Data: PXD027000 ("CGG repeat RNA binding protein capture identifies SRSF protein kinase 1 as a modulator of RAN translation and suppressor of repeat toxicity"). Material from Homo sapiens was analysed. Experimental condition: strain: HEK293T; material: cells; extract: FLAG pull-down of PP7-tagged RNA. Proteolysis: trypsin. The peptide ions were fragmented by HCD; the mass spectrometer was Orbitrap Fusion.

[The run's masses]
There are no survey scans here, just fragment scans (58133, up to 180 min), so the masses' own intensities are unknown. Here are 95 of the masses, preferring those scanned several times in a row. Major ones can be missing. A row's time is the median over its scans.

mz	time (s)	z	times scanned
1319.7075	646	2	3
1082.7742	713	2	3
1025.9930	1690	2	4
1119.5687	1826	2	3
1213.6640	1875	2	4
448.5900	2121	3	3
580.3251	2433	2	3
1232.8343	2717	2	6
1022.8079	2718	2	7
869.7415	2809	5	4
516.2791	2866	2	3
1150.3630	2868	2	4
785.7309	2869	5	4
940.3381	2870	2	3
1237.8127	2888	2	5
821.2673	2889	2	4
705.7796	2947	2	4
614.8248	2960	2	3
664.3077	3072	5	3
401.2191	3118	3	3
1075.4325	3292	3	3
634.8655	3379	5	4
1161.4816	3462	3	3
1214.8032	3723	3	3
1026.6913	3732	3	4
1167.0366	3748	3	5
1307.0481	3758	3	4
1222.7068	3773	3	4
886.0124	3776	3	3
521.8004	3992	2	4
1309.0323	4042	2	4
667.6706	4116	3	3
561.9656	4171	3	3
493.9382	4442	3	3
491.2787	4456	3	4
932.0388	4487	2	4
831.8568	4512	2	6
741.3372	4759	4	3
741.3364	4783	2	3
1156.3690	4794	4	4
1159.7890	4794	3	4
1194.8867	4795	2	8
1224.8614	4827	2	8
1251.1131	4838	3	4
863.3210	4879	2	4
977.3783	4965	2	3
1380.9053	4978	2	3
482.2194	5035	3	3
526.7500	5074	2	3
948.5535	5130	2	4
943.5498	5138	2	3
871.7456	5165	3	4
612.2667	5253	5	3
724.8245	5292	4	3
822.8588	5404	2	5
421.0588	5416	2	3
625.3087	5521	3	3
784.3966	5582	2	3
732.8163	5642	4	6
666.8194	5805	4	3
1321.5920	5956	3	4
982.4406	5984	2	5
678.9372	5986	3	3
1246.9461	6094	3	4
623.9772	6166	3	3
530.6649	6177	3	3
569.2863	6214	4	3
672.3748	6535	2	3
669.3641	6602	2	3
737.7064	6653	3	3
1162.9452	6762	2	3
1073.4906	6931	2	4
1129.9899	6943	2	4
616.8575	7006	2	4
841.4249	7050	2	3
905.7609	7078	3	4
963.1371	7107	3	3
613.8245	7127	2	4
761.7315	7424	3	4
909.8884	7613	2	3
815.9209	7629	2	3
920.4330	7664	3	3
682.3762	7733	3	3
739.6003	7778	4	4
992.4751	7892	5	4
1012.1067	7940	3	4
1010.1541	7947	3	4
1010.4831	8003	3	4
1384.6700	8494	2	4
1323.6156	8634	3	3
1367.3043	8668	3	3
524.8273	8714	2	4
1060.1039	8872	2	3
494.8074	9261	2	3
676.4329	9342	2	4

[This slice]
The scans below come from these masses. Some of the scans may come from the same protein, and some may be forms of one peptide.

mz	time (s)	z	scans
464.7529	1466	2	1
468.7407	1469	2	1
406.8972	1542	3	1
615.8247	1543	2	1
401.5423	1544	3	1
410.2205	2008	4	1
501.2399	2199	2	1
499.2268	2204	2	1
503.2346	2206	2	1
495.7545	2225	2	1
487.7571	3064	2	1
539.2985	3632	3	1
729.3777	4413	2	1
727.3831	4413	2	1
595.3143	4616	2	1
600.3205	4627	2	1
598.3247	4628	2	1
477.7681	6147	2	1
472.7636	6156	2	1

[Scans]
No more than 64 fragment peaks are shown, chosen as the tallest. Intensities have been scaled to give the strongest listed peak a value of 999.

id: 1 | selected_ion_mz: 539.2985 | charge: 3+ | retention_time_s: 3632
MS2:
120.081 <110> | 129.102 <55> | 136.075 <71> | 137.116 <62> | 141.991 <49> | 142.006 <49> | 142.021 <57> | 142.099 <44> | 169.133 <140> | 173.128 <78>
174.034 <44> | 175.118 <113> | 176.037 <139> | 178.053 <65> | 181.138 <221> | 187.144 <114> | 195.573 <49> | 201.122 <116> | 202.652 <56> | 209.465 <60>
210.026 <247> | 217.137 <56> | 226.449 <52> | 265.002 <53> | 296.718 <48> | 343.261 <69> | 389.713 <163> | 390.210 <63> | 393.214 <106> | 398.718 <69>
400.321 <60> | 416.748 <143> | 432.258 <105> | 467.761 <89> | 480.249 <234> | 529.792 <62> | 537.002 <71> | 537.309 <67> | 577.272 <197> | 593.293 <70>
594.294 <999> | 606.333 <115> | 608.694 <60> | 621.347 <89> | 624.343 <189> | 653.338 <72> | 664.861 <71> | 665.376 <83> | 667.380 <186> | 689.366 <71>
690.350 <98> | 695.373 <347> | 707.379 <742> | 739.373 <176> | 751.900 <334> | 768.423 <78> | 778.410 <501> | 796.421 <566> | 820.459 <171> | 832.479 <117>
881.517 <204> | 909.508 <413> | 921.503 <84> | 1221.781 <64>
Labelled peaks:
| m/z | ion |
|---|---|
| 173.13 | LS-CO internal |
| 181.14 | y1 |
| 201.12 | LS internal |
| 389.71 | b8-H2O++ |
| 390.21 | b8-NH3++ |
| 393.21 | y3 |
| 398.72 | b8++ |
| 432.26 | b4-H2O |
| 480.25 | y4 |
| 537.31 | b5 |
| 577.27 | y5-NH3 |
| 594.29 | y5 |
| 606.33 | b6-H2O |
| 624.34 | b6 |
| 667.38 | a7 |
| 689.37 | y6-H2O |
| 690.35 | y6-NH3 |
| 695.37 | b7 |
| 707.38 | y6 |
| 768.42 | a8 |
| 778.41 | b8-H2O |
| 796.42 | b8 |
| 820.46 | y7 |
| 881.52 | a9 |
| 909.51 | b9 |
| 921.50 | y8 |
Interpretation: R(+6.02)LSSSSATLLNSPDR(+6.02) (very high, 99%)

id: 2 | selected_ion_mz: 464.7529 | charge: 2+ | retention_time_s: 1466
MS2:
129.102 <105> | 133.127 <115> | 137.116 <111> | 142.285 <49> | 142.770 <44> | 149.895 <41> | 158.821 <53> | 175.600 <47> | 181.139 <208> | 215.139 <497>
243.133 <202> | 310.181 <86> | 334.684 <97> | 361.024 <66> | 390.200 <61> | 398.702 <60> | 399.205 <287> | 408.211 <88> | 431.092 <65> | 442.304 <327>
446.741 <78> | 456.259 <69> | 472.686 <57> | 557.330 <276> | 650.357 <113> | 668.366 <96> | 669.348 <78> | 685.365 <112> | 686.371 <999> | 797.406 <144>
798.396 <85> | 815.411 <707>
Labelled peaks:
| m/z | ion |
|---|---|
| 181.14 | y1 |
| 215.14 | a2 |
| 243.13 | b2 |
| 310.18 | y2 |
| 334.68 | y5-H2O++ |
| 399.21 | y6-H2O++ |
| 408.21 | y6++ |
| 442.30 | y3 |
| 557.33 | y4 |
| 668.37 | y5-H2O |
| 669.35 | y5-NH3 |
| 686.37 | y5 |
| 797.41 | y6-H2O |
| 798.40 | y6-NH3 |
| 815.41 | y6 |
Interpretation: LEEDK(+4.03)ER(+6.02) (very high, 99%)

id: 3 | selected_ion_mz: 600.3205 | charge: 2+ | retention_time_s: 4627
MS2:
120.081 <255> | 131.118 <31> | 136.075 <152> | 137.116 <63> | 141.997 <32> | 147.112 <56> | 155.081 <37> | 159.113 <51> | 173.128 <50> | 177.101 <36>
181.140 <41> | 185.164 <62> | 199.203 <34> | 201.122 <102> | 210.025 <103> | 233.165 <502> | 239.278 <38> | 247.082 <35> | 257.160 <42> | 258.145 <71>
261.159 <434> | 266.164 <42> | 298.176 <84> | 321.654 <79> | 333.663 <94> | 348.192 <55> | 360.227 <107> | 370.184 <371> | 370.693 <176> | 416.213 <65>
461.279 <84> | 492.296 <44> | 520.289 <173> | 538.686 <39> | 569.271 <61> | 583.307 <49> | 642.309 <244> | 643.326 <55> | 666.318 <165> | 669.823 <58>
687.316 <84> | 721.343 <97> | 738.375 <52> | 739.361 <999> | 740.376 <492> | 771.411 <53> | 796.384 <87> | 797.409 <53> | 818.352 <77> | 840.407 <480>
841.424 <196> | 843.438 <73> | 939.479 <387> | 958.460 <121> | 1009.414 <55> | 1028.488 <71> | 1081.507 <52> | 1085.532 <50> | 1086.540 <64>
Labelled peaks:
| m/z | ion |
|---|---|
| 120.08 | imm F |
| 173.13 | VT-CO internal |
| 201.12 | VT internal |
| 233.17 | a2 |
| 261.16 | b2 |
| 298.18 | VTP internal |
| 321.65 | y6++ |
| 348.19 | FVT internal |
| 360.23 | b3 |
| 370.18 | y7++ |
| 416.21 | y4 |
| 461.28 | b4 |
| 642.31 | y6 |
| 721.34 | y7-H2O |
| 739.36 | y7 |
| 840.41 | y8 |
| 939.48 | y9 |
| 1086.54 | y10 |
Interpretation: LFVTPPEGSSR(+10.01) (very high, 99%)

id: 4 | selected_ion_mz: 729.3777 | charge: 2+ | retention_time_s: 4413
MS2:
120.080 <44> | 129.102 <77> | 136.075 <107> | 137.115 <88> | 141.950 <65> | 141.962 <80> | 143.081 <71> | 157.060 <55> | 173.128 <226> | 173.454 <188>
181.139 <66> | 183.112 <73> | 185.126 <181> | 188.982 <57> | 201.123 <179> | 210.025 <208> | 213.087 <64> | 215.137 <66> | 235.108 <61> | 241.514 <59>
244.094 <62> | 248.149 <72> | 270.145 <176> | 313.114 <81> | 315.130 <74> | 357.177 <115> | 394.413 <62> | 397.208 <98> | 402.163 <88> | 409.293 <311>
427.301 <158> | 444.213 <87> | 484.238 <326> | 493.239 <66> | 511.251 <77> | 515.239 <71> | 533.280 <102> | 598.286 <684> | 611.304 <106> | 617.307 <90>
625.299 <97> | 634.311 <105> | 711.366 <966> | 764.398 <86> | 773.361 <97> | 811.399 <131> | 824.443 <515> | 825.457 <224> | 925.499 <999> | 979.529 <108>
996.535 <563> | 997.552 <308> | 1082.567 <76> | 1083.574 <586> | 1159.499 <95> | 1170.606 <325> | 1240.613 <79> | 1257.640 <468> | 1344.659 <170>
Labelled peaks:
| m/z | ion |
|---|---|
| 173.13 | a2 |
| 183.11 | b2-H2O |
| 185.13 | y1 |
| 201.12 | b2 |
| 213.09 | PD internal |
| 215.14 | TL internal |
| 270.15 | b3-H2O |
| 357.18 | b4-H2O |
| 397.21 | y3 |
| 444.21 | b5-H2O |
| 484.24 | y4 |
| 515.24 | b6-H2O |
| 533.28 | y10-H2O++ |
| 598.29 | y5 |
| 634.31 | b7 |
| 711.37 | y6 |
| 824.44 | y7 |
| 925.50 | y8 |
| 996.54 | y9 |
| 1083.57 | y10 |
| 1170.61 | y11 |
| 1240.61 | y12-NH3 |
| 1257.64 | y12 |
| 1344.66 | y13 |
Interpretation: LSSSSATLLNSPDR(+10.01) (very high, 99%)

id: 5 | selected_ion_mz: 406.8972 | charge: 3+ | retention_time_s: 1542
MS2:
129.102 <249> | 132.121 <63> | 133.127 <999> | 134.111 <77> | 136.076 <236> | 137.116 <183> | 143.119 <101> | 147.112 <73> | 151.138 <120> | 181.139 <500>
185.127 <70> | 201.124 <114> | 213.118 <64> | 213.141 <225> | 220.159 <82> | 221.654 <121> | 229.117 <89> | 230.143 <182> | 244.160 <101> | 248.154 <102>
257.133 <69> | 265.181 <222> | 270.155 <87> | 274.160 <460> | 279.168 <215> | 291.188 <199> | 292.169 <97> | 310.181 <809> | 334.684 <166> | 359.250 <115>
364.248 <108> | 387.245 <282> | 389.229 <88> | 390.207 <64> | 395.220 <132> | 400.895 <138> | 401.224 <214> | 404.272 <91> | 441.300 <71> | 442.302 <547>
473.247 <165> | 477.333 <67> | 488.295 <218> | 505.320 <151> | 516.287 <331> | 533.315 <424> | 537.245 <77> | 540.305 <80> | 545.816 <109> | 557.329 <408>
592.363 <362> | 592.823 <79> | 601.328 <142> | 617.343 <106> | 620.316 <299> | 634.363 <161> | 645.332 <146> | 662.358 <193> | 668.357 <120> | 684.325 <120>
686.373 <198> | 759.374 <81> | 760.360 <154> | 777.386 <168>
Relative to scan 2, this peptide measures about 290.18 Da heavier. Recurring here: scan 2's y1, y2, y3, y4 and y5. Shifted by that mass: scan 2's b2 to 533.32 (b4 here).
Labelled peaks:
| m/z | ion |
|---|---|
| 181.14 | y1 |
| 213.14 | y3-NH3++ |
| 220.16 | DK(+4.03)-CO internal |
| 221.65 | y3++ |
| 248.15 | DK(+4.03) internal |
| 274.16 | b2-NH3 |
| 279.17 | y4++ |
| 291.19 | b2 |
| 292.17 | y2-H2O |
| 310.18 | y2 |
| 334.68 | y5-H2O++ |
| 387.25 | b3-NH3 |
| 400.90 | parent-H2O+++ |
| 401.22 | parent-NH3+++ |
| 404.27 | b3 |
| 442.30 | y3 |
| 505.32 | a4 |
| 516.29 | b4-NH3 |
| 533.32 | b4 |
| 540.31 | y4-NH3 |
| 545.82 | y8++ |
| 557.33 | y4 |
| 634.36 | a5 |
| 645.33 | b5-NH3 |
| 662.36 | b5 |
| 668.36 | y5-H2O |
| 686.37 | y5 |
| 759.37 | b6-H2O |
| 760.36 | b6-NH3 |
| 777.39 | b6 |
Interpretation: QR(+6.02)LEEDK(+4.03)ER(+6.02) (very high, 99%)

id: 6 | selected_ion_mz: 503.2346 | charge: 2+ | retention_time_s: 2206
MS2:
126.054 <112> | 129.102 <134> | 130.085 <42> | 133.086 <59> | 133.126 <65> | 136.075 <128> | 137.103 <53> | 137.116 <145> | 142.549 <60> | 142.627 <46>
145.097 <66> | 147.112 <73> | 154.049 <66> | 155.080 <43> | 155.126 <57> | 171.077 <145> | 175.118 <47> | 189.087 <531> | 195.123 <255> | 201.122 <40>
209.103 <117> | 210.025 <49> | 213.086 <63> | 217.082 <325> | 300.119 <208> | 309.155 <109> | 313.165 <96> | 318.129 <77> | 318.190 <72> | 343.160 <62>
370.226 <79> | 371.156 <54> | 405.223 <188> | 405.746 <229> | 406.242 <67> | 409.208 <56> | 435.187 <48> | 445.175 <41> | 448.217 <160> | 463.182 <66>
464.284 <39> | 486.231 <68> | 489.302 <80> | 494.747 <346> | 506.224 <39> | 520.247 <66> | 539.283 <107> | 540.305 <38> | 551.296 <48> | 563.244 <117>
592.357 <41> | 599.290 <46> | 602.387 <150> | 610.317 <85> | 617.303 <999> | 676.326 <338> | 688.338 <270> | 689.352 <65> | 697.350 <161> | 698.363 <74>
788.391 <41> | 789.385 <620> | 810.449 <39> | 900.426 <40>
Labelled peaks:
| m/z | ion |
|---|---|
| 136.08 | imm Y |
| 137.12 | y1-H2O |
| 155.13 | y1 |
| 189.09 | a2 |
| 213.09 | PD internal |
| 217.08 | b2 |
| 300.12 | b3-H2O |
| 309.16 | y5++ |
| 318.13 | b3 |
| 318.19 | y2 |
| 371.16 | b4-H2O |
| 405.22 | y3 |
| 463.18 | PDSY internal |
| 520.25 | y4 |
| 599.29 | y5-H2O |
| 617.30 | y5 |
| 688.34 | y6 |
| 789.39 | y7 |
| 900.43 | y8-H2O |
Interpretation: SETAPDSYK(+8.01) (very high, 99%)

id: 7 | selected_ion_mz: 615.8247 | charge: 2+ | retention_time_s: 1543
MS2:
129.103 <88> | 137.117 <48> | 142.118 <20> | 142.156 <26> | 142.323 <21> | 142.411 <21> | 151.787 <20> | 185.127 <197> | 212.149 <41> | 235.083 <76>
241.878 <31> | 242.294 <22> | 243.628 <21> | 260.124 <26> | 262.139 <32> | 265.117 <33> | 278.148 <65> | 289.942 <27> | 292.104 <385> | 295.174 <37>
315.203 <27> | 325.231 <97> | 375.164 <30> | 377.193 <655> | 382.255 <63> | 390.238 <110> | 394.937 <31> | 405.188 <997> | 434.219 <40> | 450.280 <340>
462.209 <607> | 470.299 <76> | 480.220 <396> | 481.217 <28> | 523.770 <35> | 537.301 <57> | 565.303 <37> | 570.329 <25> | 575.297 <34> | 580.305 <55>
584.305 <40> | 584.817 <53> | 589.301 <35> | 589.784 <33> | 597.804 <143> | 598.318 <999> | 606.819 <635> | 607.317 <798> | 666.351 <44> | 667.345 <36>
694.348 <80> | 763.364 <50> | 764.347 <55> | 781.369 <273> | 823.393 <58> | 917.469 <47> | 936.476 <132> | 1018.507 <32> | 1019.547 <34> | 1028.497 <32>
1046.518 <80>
Labelled peaks:
| m/z | ion |
|---|---|
| 185.13 | y1 |
| 278.15 | b2-NH3 |
| 295.17 | b2 |
| 450.28 | y3 |
| 523.77 | b8++ |
| 537.30 | b4 |
| 565.30 | y4 |
| 606.82 | parent-H2O++ |
| 607.32 | parent-NH3++ |
| 666.35 | b5 |
| 694.35 | y5 |
| 763.36 | b6-H2O |
| 764.35 | b6-NH3 |
| 781.37 | b6 |
| 823.39 | y6 |
| 917.47 | b7 |
| 936.48 | y7 |
| 1028.50 | b8-H2O |
| 1046.52 | b8 |
Interpretation: QR(+10.01)LEEDK(+8.01)ER(+10.01) (very high, 99%)

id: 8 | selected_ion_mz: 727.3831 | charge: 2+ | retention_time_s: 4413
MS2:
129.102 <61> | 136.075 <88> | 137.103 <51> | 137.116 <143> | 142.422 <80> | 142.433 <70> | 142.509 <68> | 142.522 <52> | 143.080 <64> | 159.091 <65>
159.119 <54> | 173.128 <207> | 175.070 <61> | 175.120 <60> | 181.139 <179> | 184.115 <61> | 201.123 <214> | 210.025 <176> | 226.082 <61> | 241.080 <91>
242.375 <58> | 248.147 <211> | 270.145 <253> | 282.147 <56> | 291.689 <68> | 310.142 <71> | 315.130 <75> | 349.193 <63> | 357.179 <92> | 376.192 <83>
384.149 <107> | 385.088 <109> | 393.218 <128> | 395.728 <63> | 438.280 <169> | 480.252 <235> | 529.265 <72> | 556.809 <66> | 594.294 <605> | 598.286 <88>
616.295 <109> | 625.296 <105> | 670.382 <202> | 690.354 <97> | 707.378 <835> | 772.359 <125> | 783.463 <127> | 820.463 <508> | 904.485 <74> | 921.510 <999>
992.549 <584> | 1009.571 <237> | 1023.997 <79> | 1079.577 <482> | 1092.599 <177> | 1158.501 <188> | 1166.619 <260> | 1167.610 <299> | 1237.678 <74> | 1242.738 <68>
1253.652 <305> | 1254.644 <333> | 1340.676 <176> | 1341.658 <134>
Relative to scan 1, this peptide measures about 162.12 Da lighter. Recurring here: scan 1's y1, y3, y4, y5, y6, y7 and y8.
Labelled peaks:
| m/z | ion |
|---|---|
| 173.13 | a2 |
| 175.07 | SS internal |
| 181.14 | y1 |
| 201.12 | b2 |
| 270.15 | b3-H2O |
| 357.18 | b4-H2O |
| 376.19 | y3-NH3 |
| 393.22 | y3 |
| 480.25 | y4 |
| 594.29 | y5 |
| 616.30 | b7-H2O |
| 690.35 | y6-NH3 |
| 707.38 | y6 |
| 820.46 | y7 |
| 904.49 | y8-NH3 |
| 921.51 | y8 |
| 992.55 | y9 |
| 1079.58 | y10 |
| 1166.62 | y11 |
| 1253.65 | y12 |
| 1254.64 | y12 isotope |
| 1340.68 | y13 |
Interpretation: LSSSSATLLNSPDR(+6.02) (very high, 99%)

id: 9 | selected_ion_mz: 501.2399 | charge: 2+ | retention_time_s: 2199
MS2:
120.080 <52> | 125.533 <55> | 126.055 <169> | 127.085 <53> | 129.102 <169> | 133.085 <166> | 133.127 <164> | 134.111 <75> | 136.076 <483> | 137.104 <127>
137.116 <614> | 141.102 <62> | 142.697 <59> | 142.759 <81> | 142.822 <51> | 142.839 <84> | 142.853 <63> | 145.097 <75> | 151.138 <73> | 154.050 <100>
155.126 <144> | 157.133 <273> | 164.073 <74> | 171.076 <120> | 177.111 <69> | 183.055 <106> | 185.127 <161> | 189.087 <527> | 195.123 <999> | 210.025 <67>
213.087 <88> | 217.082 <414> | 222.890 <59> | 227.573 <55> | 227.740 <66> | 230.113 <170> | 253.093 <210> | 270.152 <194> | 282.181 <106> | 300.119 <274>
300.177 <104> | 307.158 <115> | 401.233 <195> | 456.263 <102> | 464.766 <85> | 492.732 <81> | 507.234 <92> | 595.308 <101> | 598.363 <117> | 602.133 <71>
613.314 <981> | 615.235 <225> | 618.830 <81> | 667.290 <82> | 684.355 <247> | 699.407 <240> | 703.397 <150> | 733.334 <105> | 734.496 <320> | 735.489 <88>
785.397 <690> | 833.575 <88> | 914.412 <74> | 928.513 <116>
Compared with scan 6, this peptide measures about 3.99 Da lighter. The peaks in common include scan 6's b2. Moved by the same mass, divided by the ion's charge: that scan's y1 to 151.14, y3 to 401.23, y5 to 613.31, y5++ to 307.16, y6 to 684.36.
Labelled peaks:
| m/z | ion |
|---|---|
| 133.13 | y1-H2O |
| 134.11 | y1-NH3 |
| 136.08 | imm Y |
| 151.14 | y1 |
| 189.09 | a2 |
| 217.08 | b2 |
| 300.12 | b3-H2O |
| 307.16 | y5++ |
| 401.23 | y3 |
| 492.73 | parent-NH3++ |
| 595.31 | y5-H2O |
| 613.31 | y5 |
| 684.36 | y6 |
| 785.40 | y7 |
Interpretation: SETAPDSYK(+4.03) (very high, 99%)

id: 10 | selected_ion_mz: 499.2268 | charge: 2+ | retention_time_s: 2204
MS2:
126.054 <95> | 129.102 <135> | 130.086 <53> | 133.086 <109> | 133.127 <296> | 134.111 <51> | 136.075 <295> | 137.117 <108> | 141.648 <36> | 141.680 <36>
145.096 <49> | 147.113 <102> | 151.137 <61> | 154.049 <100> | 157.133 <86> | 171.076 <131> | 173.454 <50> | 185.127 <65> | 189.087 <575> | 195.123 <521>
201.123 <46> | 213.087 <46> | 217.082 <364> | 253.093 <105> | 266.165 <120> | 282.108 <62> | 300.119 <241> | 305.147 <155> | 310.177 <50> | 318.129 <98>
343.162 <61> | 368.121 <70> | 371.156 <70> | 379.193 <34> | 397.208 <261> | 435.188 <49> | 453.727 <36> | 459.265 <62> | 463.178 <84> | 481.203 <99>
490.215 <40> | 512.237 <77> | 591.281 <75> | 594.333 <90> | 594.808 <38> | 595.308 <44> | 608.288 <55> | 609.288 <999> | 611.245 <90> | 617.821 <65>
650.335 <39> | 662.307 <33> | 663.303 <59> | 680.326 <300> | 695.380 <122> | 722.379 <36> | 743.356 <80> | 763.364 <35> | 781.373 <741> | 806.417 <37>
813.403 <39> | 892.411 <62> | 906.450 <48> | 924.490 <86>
Against scan 9, this peptide measures about 4.03 Da lighter. The peaks in common include that scan's b2. Moved by the same mass, divided by the ion's charge: scan 9's y1 to 147.11, y3 to 397.21, y5 to 609.29, y5++ to 305.15, y6 to 680.33.
Labelled peaks:
| m/z | ion |
|---|---|
| 129.10 | y1-H2O |
| 130.09 | y1-NH3 |
| 136.08 | imm Y |
| 147.11 | y1 |
| 189.09 | a2 |
| 213.09 | PD internal |
| 217.08 | b2 |
| 300.12 | b3-H2O |
| 305.15 | y5++ |
| 310.18 | y2 |
| 318.13 | b3 |
| 371.16 | b4-H2O |
| 379.19 | y3-H2O |
| 397.21 | y3 |
| 512.24 | y4 |
| 591.28 | y5-H2O |
| 609.29 | y5 |
| 662.31 | y6-H2O |
| 663.30 | y6-NH3 |
| 680.33 | y6 |
| 763.36 | y7-H2O |
| 781.37 | y7 |
| 892.41 | y8-H2O |
Interpretation: SETAPDSYK (very high, 99%)

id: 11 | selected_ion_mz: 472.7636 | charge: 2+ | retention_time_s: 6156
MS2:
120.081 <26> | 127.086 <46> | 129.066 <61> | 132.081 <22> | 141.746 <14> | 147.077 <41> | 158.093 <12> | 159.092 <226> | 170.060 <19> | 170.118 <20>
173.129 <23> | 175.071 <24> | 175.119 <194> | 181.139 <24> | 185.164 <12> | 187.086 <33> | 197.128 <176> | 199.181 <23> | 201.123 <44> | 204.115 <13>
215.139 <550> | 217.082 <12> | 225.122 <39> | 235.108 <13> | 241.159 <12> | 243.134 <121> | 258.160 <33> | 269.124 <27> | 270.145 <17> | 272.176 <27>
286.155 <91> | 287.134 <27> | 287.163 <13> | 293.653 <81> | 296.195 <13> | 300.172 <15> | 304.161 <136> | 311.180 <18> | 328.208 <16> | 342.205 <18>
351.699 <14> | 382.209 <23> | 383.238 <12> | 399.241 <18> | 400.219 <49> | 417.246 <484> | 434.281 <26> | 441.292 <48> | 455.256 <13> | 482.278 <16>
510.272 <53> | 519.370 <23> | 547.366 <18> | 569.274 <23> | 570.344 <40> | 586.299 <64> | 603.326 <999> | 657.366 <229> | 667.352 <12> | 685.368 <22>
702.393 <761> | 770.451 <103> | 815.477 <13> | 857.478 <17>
Labelled peaks:
| m/z | ion |
|---|---|
| 158.09 | y1-NH3 |
| 159.09 | imm W |
| 175.12 | y1 |
| 215.14 | a2 |
| 225.12 | b2-H2O |
| 243.13 | b2 |
| 272.18 | WL-CO internal |
| 286.16 | y2-H2O |
| 287.13 | y2-NH3 |
| 293.65 | y4-NH3++ |
| 300.17 | WL internal |
| 304.16 | y2 |
| 342.21 | b3 |
| 351.70 | y5++ |
| 399.24 | IVW internal |
| 400.22 | y3-NH3 |
| 417.25 | y3 |
| 510.27 | b4-H2O |
| 586.30 | y4-NH3 |
| 603.33 | y4 |
| 685.37 | y5-NH3 |
| 702.39 | y5 |
| 815.48 | y6 |
Interpretation: EIVWLER (very high, 99%)

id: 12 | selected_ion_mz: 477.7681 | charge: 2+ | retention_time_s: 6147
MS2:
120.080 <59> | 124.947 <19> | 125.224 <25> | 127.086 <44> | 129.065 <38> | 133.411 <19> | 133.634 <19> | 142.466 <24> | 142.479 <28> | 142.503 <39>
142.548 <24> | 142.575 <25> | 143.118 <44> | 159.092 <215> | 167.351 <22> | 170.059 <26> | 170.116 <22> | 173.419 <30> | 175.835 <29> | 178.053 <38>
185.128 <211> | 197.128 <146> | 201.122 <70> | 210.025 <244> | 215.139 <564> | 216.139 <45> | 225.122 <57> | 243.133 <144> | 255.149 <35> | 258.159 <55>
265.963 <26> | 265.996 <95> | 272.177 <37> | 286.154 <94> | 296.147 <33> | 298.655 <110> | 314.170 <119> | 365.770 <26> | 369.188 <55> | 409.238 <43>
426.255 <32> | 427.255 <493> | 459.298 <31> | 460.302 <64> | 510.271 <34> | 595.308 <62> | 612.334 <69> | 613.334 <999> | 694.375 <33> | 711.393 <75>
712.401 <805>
Compared with scan 11, the neutral mass is about 10.01 Da heavier. Recurring here: that scan's b2. Shifted by that mass: that scan's y1 to 185.13, y2 to 314.17, y3 to 427.26, y4 to 613.33, y5 to 712.40.
Labelled peaks:
| m/z | ion |
|---|---|
| 159.09 | imm W |
| 185.13 | y1 |
| 215.14 | a2 |
| 225.12 | b2-H2O |
| 243.13 | b2 |
| 258.16 | VW-CO internal |
| 286.15 | VW internal |
| 298.66 | y4-NH3++ |
| 314.17 | y2 |
| 427.26 | y3 |
| 510.27 | b4-H2O |
| 613.33 | y4 |
| 712.40 | y5 |
Interpretation: EIVWLER(+10.01) (very high, 99%)

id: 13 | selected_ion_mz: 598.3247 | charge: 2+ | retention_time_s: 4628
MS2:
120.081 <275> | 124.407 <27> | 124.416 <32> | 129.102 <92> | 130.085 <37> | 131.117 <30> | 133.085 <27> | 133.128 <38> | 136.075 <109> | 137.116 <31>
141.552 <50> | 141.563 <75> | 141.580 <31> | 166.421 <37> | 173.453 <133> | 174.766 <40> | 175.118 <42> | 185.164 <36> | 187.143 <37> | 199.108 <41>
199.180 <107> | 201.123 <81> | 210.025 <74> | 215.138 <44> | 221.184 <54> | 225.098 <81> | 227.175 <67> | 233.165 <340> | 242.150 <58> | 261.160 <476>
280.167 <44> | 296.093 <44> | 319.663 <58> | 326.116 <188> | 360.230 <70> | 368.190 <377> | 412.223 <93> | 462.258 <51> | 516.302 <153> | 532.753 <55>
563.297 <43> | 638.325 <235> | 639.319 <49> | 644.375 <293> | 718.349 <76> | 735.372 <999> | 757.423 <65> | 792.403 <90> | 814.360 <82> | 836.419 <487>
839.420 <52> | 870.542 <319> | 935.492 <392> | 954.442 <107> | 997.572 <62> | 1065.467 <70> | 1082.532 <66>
Compared with scan 3, this peptide measures about 3.99 Da lighter. Shared peaks include that scan's b2 and b3. Shifted by that mass, divided by the ion's charge: scan 3's y4 to 412.22, y6 to 638.33, y6++ to 319.66, y7 to 735.37, y7++ to 368.19.
Labelled peaks:
| m/z | ion |
|---|---|
| 120.08 | imm F |
| 199.11 | TP internal |
| 201.12 | VT internal |
| 233.17 | a2 |
| 261.16 | b2 |
| 319.66 | y6++ |
| 360.23 | b3 |
| 368.19 | y7++ |
| 412.22 | y4 |
| 638.33 | y6 |
| 718.35 | y7-NH3 |
| 735.37 | y7 |
| 836.42 | y8 |
| 935.49 | y9 |
Interpretation: LFVTPPEGSSR(+6.02) (very high, 99%)

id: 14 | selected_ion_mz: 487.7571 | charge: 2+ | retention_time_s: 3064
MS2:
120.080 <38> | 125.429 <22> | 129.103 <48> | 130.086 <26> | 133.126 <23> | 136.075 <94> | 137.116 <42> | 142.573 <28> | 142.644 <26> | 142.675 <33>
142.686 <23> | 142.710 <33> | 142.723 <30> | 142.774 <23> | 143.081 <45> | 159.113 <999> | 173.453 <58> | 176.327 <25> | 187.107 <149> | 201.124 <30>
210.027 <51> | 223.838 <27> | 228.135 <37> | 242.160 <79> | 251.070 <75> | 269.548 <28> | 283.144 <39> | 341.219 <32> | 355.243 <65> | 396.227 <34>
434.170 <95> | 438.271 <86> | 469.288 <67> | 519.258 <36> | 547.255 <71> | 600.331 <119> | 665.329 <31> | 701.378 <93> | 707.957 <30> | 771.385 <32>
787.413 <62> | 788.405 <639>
Labelled peaks:
| m/z | ion |
|---|---|
| 137.12 | y1-H2O |
| 159.11 | a2 |
| 187.11 | b2 |
| 201.12 | LS internal |
| 228.14 | NL internal |
| 242.16 | y2 |
| 355.24 | y3 |
| 434.17 | STMN internal |
| 469.29 | y4 |
| 600.33 | y5 |
| 701.38 | y6 |
| 771.39 | y7-NH3 |
| 788.41 | y7 |
Interpretation: SVSTMNLSK(+8.01) (very high, 99%)

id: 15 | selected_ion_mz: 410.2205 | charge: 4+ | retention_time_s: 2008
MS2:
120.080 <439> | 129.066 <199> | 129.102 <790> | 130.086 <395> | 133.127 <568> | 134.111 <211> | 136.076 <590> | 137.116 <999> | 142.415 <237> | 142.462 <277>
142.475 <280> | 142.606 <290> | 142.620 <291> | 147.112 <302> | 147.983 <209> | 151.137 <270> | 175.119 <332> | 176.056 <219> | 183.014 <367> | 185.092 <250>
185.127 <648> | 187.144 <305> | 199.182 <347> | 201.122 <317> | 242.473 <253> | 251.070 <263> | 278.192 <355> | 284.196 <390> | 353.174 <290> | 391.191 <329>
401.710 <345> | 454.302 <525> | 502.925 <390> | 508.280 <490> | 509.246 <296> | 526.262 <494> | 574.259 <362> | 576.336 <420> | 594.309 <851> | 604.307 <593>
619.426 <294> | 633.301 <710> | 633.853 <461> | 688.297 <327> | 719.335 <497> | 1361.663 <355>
Labelled peaks:
| m/z | ion |
|---|---|
| 185.13 | y1 |
| 284.20 | y2 |
| 454.30 | y4 |
| 508.28 | y8++ |
| 576.34 | y9++ |
| 633.85 | y10++ |
Interpretation: LEEDK(+8.01)ER(+10.01)HEAVVR(+10.01) (very high, 99%)

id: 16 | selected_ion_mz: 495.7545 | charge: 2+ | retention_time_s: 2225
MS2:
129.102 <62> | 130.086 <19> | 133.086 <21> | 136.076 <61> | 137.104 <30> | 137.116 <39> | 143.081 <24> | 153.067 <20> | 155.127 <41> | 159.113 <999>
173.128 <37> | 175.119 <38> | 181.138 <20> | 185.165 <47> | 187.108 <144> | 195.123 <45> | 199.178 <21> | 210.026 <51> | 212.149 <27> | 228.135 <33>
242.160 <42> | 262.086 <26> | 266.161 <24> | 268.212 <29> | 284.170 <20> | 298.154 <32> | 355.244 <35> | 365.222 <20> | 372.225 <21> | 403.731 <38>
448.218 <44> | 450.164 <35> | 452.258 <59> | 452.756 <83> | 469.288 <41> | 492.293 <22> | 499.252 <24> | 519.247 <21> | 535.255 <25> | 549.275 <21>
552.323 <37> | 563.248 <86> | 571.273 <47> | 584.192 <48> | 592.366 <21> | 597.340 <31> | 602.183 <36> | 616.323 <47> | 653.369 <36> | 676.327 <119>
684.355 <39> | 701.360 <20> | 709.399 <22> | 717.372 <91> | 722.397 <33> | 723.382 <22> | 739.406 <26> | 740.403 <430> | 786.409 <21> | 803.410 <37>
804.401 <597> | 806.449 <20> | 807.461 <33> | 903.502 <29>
Compared with scan 14, this peptide measures about 15.99 Da heavier. Recurring here: that scan's b2, y2, y3 and y4. Moved by the same mass: scan 14's y5 to 616.32, y6 to 717.37, y7 to 804.40.
Labelled peaks:
| m/z | ion |
|---|---|
| 137.12 | y1-H2O |
| 155.13 | y1 |
| 159.11 | a2 |
| 187.11 | b2 |
| 228.14 | NL internal |
| 242.16 | y2 |
| 262.09 | M(+15.99)N internal |
| 355.24 | y3 |
| 450.16 | STM(+15.99)N internal |
| 452.26 | y4-NH3 |
| 469.29 | y4 |
| 552.32 | y5-CH4SO |
| 616.32 | y5 |
| 653.37 | y6-CH4SO |
| 717.37 | y6 |
| 740.40 | y7-CH4SO |
| 804.40 | y7 |
Interpretation: SVSTM(+15.99)NLSK(+8.01) (very high, 99%)

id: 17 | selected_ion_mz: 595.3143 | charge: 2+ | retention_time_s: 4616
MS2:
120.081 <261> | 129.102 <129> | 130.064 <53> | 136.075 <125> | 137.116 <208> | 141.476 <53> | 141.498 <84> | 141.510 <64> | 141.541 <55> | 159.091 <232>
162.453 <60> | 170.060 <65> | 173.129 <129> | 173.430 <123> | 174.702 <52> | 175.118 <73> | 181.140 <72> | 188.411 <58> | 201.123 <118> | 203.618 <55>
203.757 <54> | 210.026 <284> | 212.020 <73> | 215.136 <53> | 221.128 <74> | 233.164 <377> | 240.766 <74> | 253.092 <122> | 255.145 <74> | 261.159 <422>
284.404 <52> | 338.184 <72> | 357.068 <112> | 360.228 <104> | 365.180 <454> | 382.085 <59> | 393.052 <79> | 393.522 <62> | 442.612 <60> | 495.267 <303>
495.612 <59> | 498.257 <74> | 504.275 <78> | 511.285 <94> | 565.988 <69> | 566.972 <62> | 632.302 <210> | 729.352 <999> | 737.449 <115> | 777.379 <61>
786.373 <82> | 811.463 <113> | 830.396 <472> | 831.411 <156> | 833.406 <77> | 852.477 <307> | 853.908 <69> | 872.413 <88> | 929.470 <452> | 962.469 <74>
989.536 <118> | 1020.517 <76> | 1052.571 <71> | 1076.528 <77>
Relative to scan 13, the neutral mass is about 6.02 Da lighter. Shared peaks include scan 13's b2 and b3. Moved by the same mass, divided by the ion's charge: that scan's y6 to 632.30, y7 to 729.35, y7++ to 365.18, y8 to 830.40, y9 to 929.47.
Labelled peaks:
| m/z | ion |
|---|---|
| 120.08 | imm F |
| 173.13 | VT-CO internal |
| 175.12 | y1 |
| 201.12 | VT internal |
| 233.16 | a2 |
| 261.16 | b2 |
| 360.23 | b3 |
| 365.18 | y7++ |
| 632.30 | y6 |
| 729.35 | y7 |
| 830.40 | y8 |
| 929.47 | y9 |
| 1076.53 | y10 |
Interpretation: LFVTPPEGSSR (very high, 99%)

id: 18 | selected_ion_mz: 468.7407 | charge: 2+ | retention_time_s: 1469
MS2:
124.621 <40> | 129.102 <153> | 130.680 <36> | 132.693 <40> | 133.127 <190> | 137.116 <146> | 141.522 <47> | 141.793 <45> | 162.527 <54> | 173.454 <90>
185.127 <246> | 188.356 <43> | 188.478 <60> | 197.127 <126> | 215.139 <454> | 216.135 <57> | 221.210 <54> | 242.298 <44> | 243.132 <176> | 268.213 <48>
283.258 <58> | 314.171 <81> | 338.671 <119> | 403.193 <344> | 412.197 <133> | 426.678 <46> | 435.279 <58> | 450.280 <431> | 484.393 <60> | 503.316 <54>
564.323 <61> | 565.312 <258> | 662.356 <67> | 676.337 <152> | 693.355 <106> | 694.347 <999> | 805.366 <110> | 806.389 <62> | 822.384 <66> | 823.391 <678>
Against scan 7, the neutral mass is about 294.17 Da lighter. The peaks in common include that scan's y1, y3, y4, y5 and y6. Moved by the same mass: scan 7's b4 to 243.13 (b2 here).
Labelled peaks:
| m/z | ion |
|---|---|
| 185.13 | y1 |
| 215.14 | a2 |
| 243.13 | b2 |
| 314.17 | y2 |
| 338.67 | y5-H2O++ |
| 403.19 | y6-H2O++ |
| 412.20 | y6++ |
| 450.28 | y3 |
| 565.31 | y4 |
| 676.34 | y5-H2O |
| 694.35 | y5 |
| 823.39 | y6 |
Interpretation: LEEDK(+8.01)ER(+10.01) (very high, 99%)

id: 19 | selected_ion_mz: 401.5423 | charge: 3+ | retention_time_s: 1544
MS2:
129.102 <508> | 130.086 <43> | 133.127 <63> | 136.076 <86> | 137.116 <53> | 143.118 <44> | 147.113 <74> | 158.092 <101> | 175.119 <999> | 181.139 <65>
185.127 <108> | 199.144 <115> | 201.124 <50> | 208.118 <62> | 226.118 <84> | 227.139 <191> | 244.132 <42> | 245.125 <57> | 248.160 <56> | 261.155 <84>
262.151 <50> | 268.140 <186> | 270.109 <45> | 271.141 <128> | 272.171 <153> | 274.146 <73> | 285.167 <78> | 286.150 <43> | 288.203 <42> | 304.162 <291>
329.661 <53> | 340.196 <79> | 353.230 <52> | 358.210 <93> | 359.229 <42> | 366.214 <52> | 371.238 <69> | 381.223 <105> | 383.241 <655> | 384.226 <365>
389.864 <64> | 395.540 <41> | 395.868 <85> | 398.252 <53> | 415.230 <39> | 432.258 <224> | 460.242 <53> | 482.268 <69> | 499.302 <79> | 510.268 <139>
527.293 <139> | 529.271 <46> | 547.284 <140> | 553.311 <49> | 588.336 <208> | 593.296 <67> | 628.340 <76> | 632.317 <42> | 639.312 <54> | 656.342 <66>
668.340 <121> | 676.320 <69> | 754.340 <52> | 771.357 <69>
Labelled peaks:
| m/z | ion |
|---|---|
| 158.09 | y1-NH3 |
| 175.12 | y1 |
| 208.12 | y3-NH3++ |
| 268.14 | b2-NH3 |
| 274.15 | y4++ |
| 285.17 | b2 |
| 286.15 | y2-H2O |
| 304.16 | y2 |
| 329.66 | y5-H2O++ |
| 381.22 | b3-NH3 |
| 395.54 | parent-H2O+++ |
| 395.87 | parent-NH3+++ |
| 398.25 | b3 |
| 415.23 | y3-NH3 |
| 432.26 | y3 |
| 499.30 | a4 |
| 510.27 | b4-NH3 |
| 527.29 | b4 |
| 529.27 | y4-H2O |
| 547.28 | y4 |
| 628.34 | a5 |
| 639.31 | b5-NH3 |
| 656.34 | b5 |
| 676.32 | y5 |
| 754.34 | b6-NH3 |
| 771.36 | b6 |
Interpretation: QRLEEDKER (very high, 99%)

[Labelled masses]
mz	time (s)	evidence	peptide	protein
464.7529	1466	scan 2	LEEDK(+4.03)ER(+6.02)	MAP7
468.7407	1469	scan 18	LEEDK(+8.01)ER(+10.01)	MAP7
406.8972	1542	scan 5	QR(+6.02)LEEDK(+4.03)ER(+6.02)	MAP7
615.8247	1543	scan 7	QR(+10.01)LEEDK(+8.01)ER(+10.01)	MAP7
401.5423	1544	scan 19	QRLEEDKER	MAP7
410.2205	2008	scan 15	LEEDK(+8.01)ER(+10.01)HEAVVR(+10.01)	MAP7
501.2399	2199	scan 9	SETAPDSYK(+4.03)	MAP7
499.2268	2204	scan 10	SETAPDSYK	MAP7
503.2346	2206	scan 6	SETAPDSYK(+8.01)	MAP7
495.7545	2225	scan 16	SVSTM(+15.99)NLSK(+8.01)	MAP7
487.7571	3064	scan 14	SVSTMNLSK(+8.01)	MAP7
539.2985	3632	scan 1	R(+6.02)LSSSSATLLNSPDR(+6.02)	MAP7
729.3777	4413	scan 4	LSSSSATLLNSPDR(+10.01)	MAP7
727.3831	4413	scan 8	LSSSSATLLNSPDR(+6.02)	MAP7
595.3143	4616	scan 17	LFVTPPEGSSR	MAP7
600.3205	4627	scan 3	LFVTPPEGSSR(+10.01)	MAP7
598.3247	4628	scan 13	LFVTPPEGSSR(+6.02)	MAP7
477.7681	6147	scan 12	EIVWLER(+10.01)	MAP7
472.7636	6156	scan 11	EIVWLER	MAP7

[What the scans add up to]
- Scans 1, 2, 3, 4, 5, 6, 7, 8, 9, 10, 11, 12, 13, 14, 15, 16, 17, 18 and 19: 9 peptides of Ensconsin (MAP7, Q14244). These scans cover residues 20-28, 85-91, 130-144, 181-189, 198-212 and 274-284 of its 749 residues.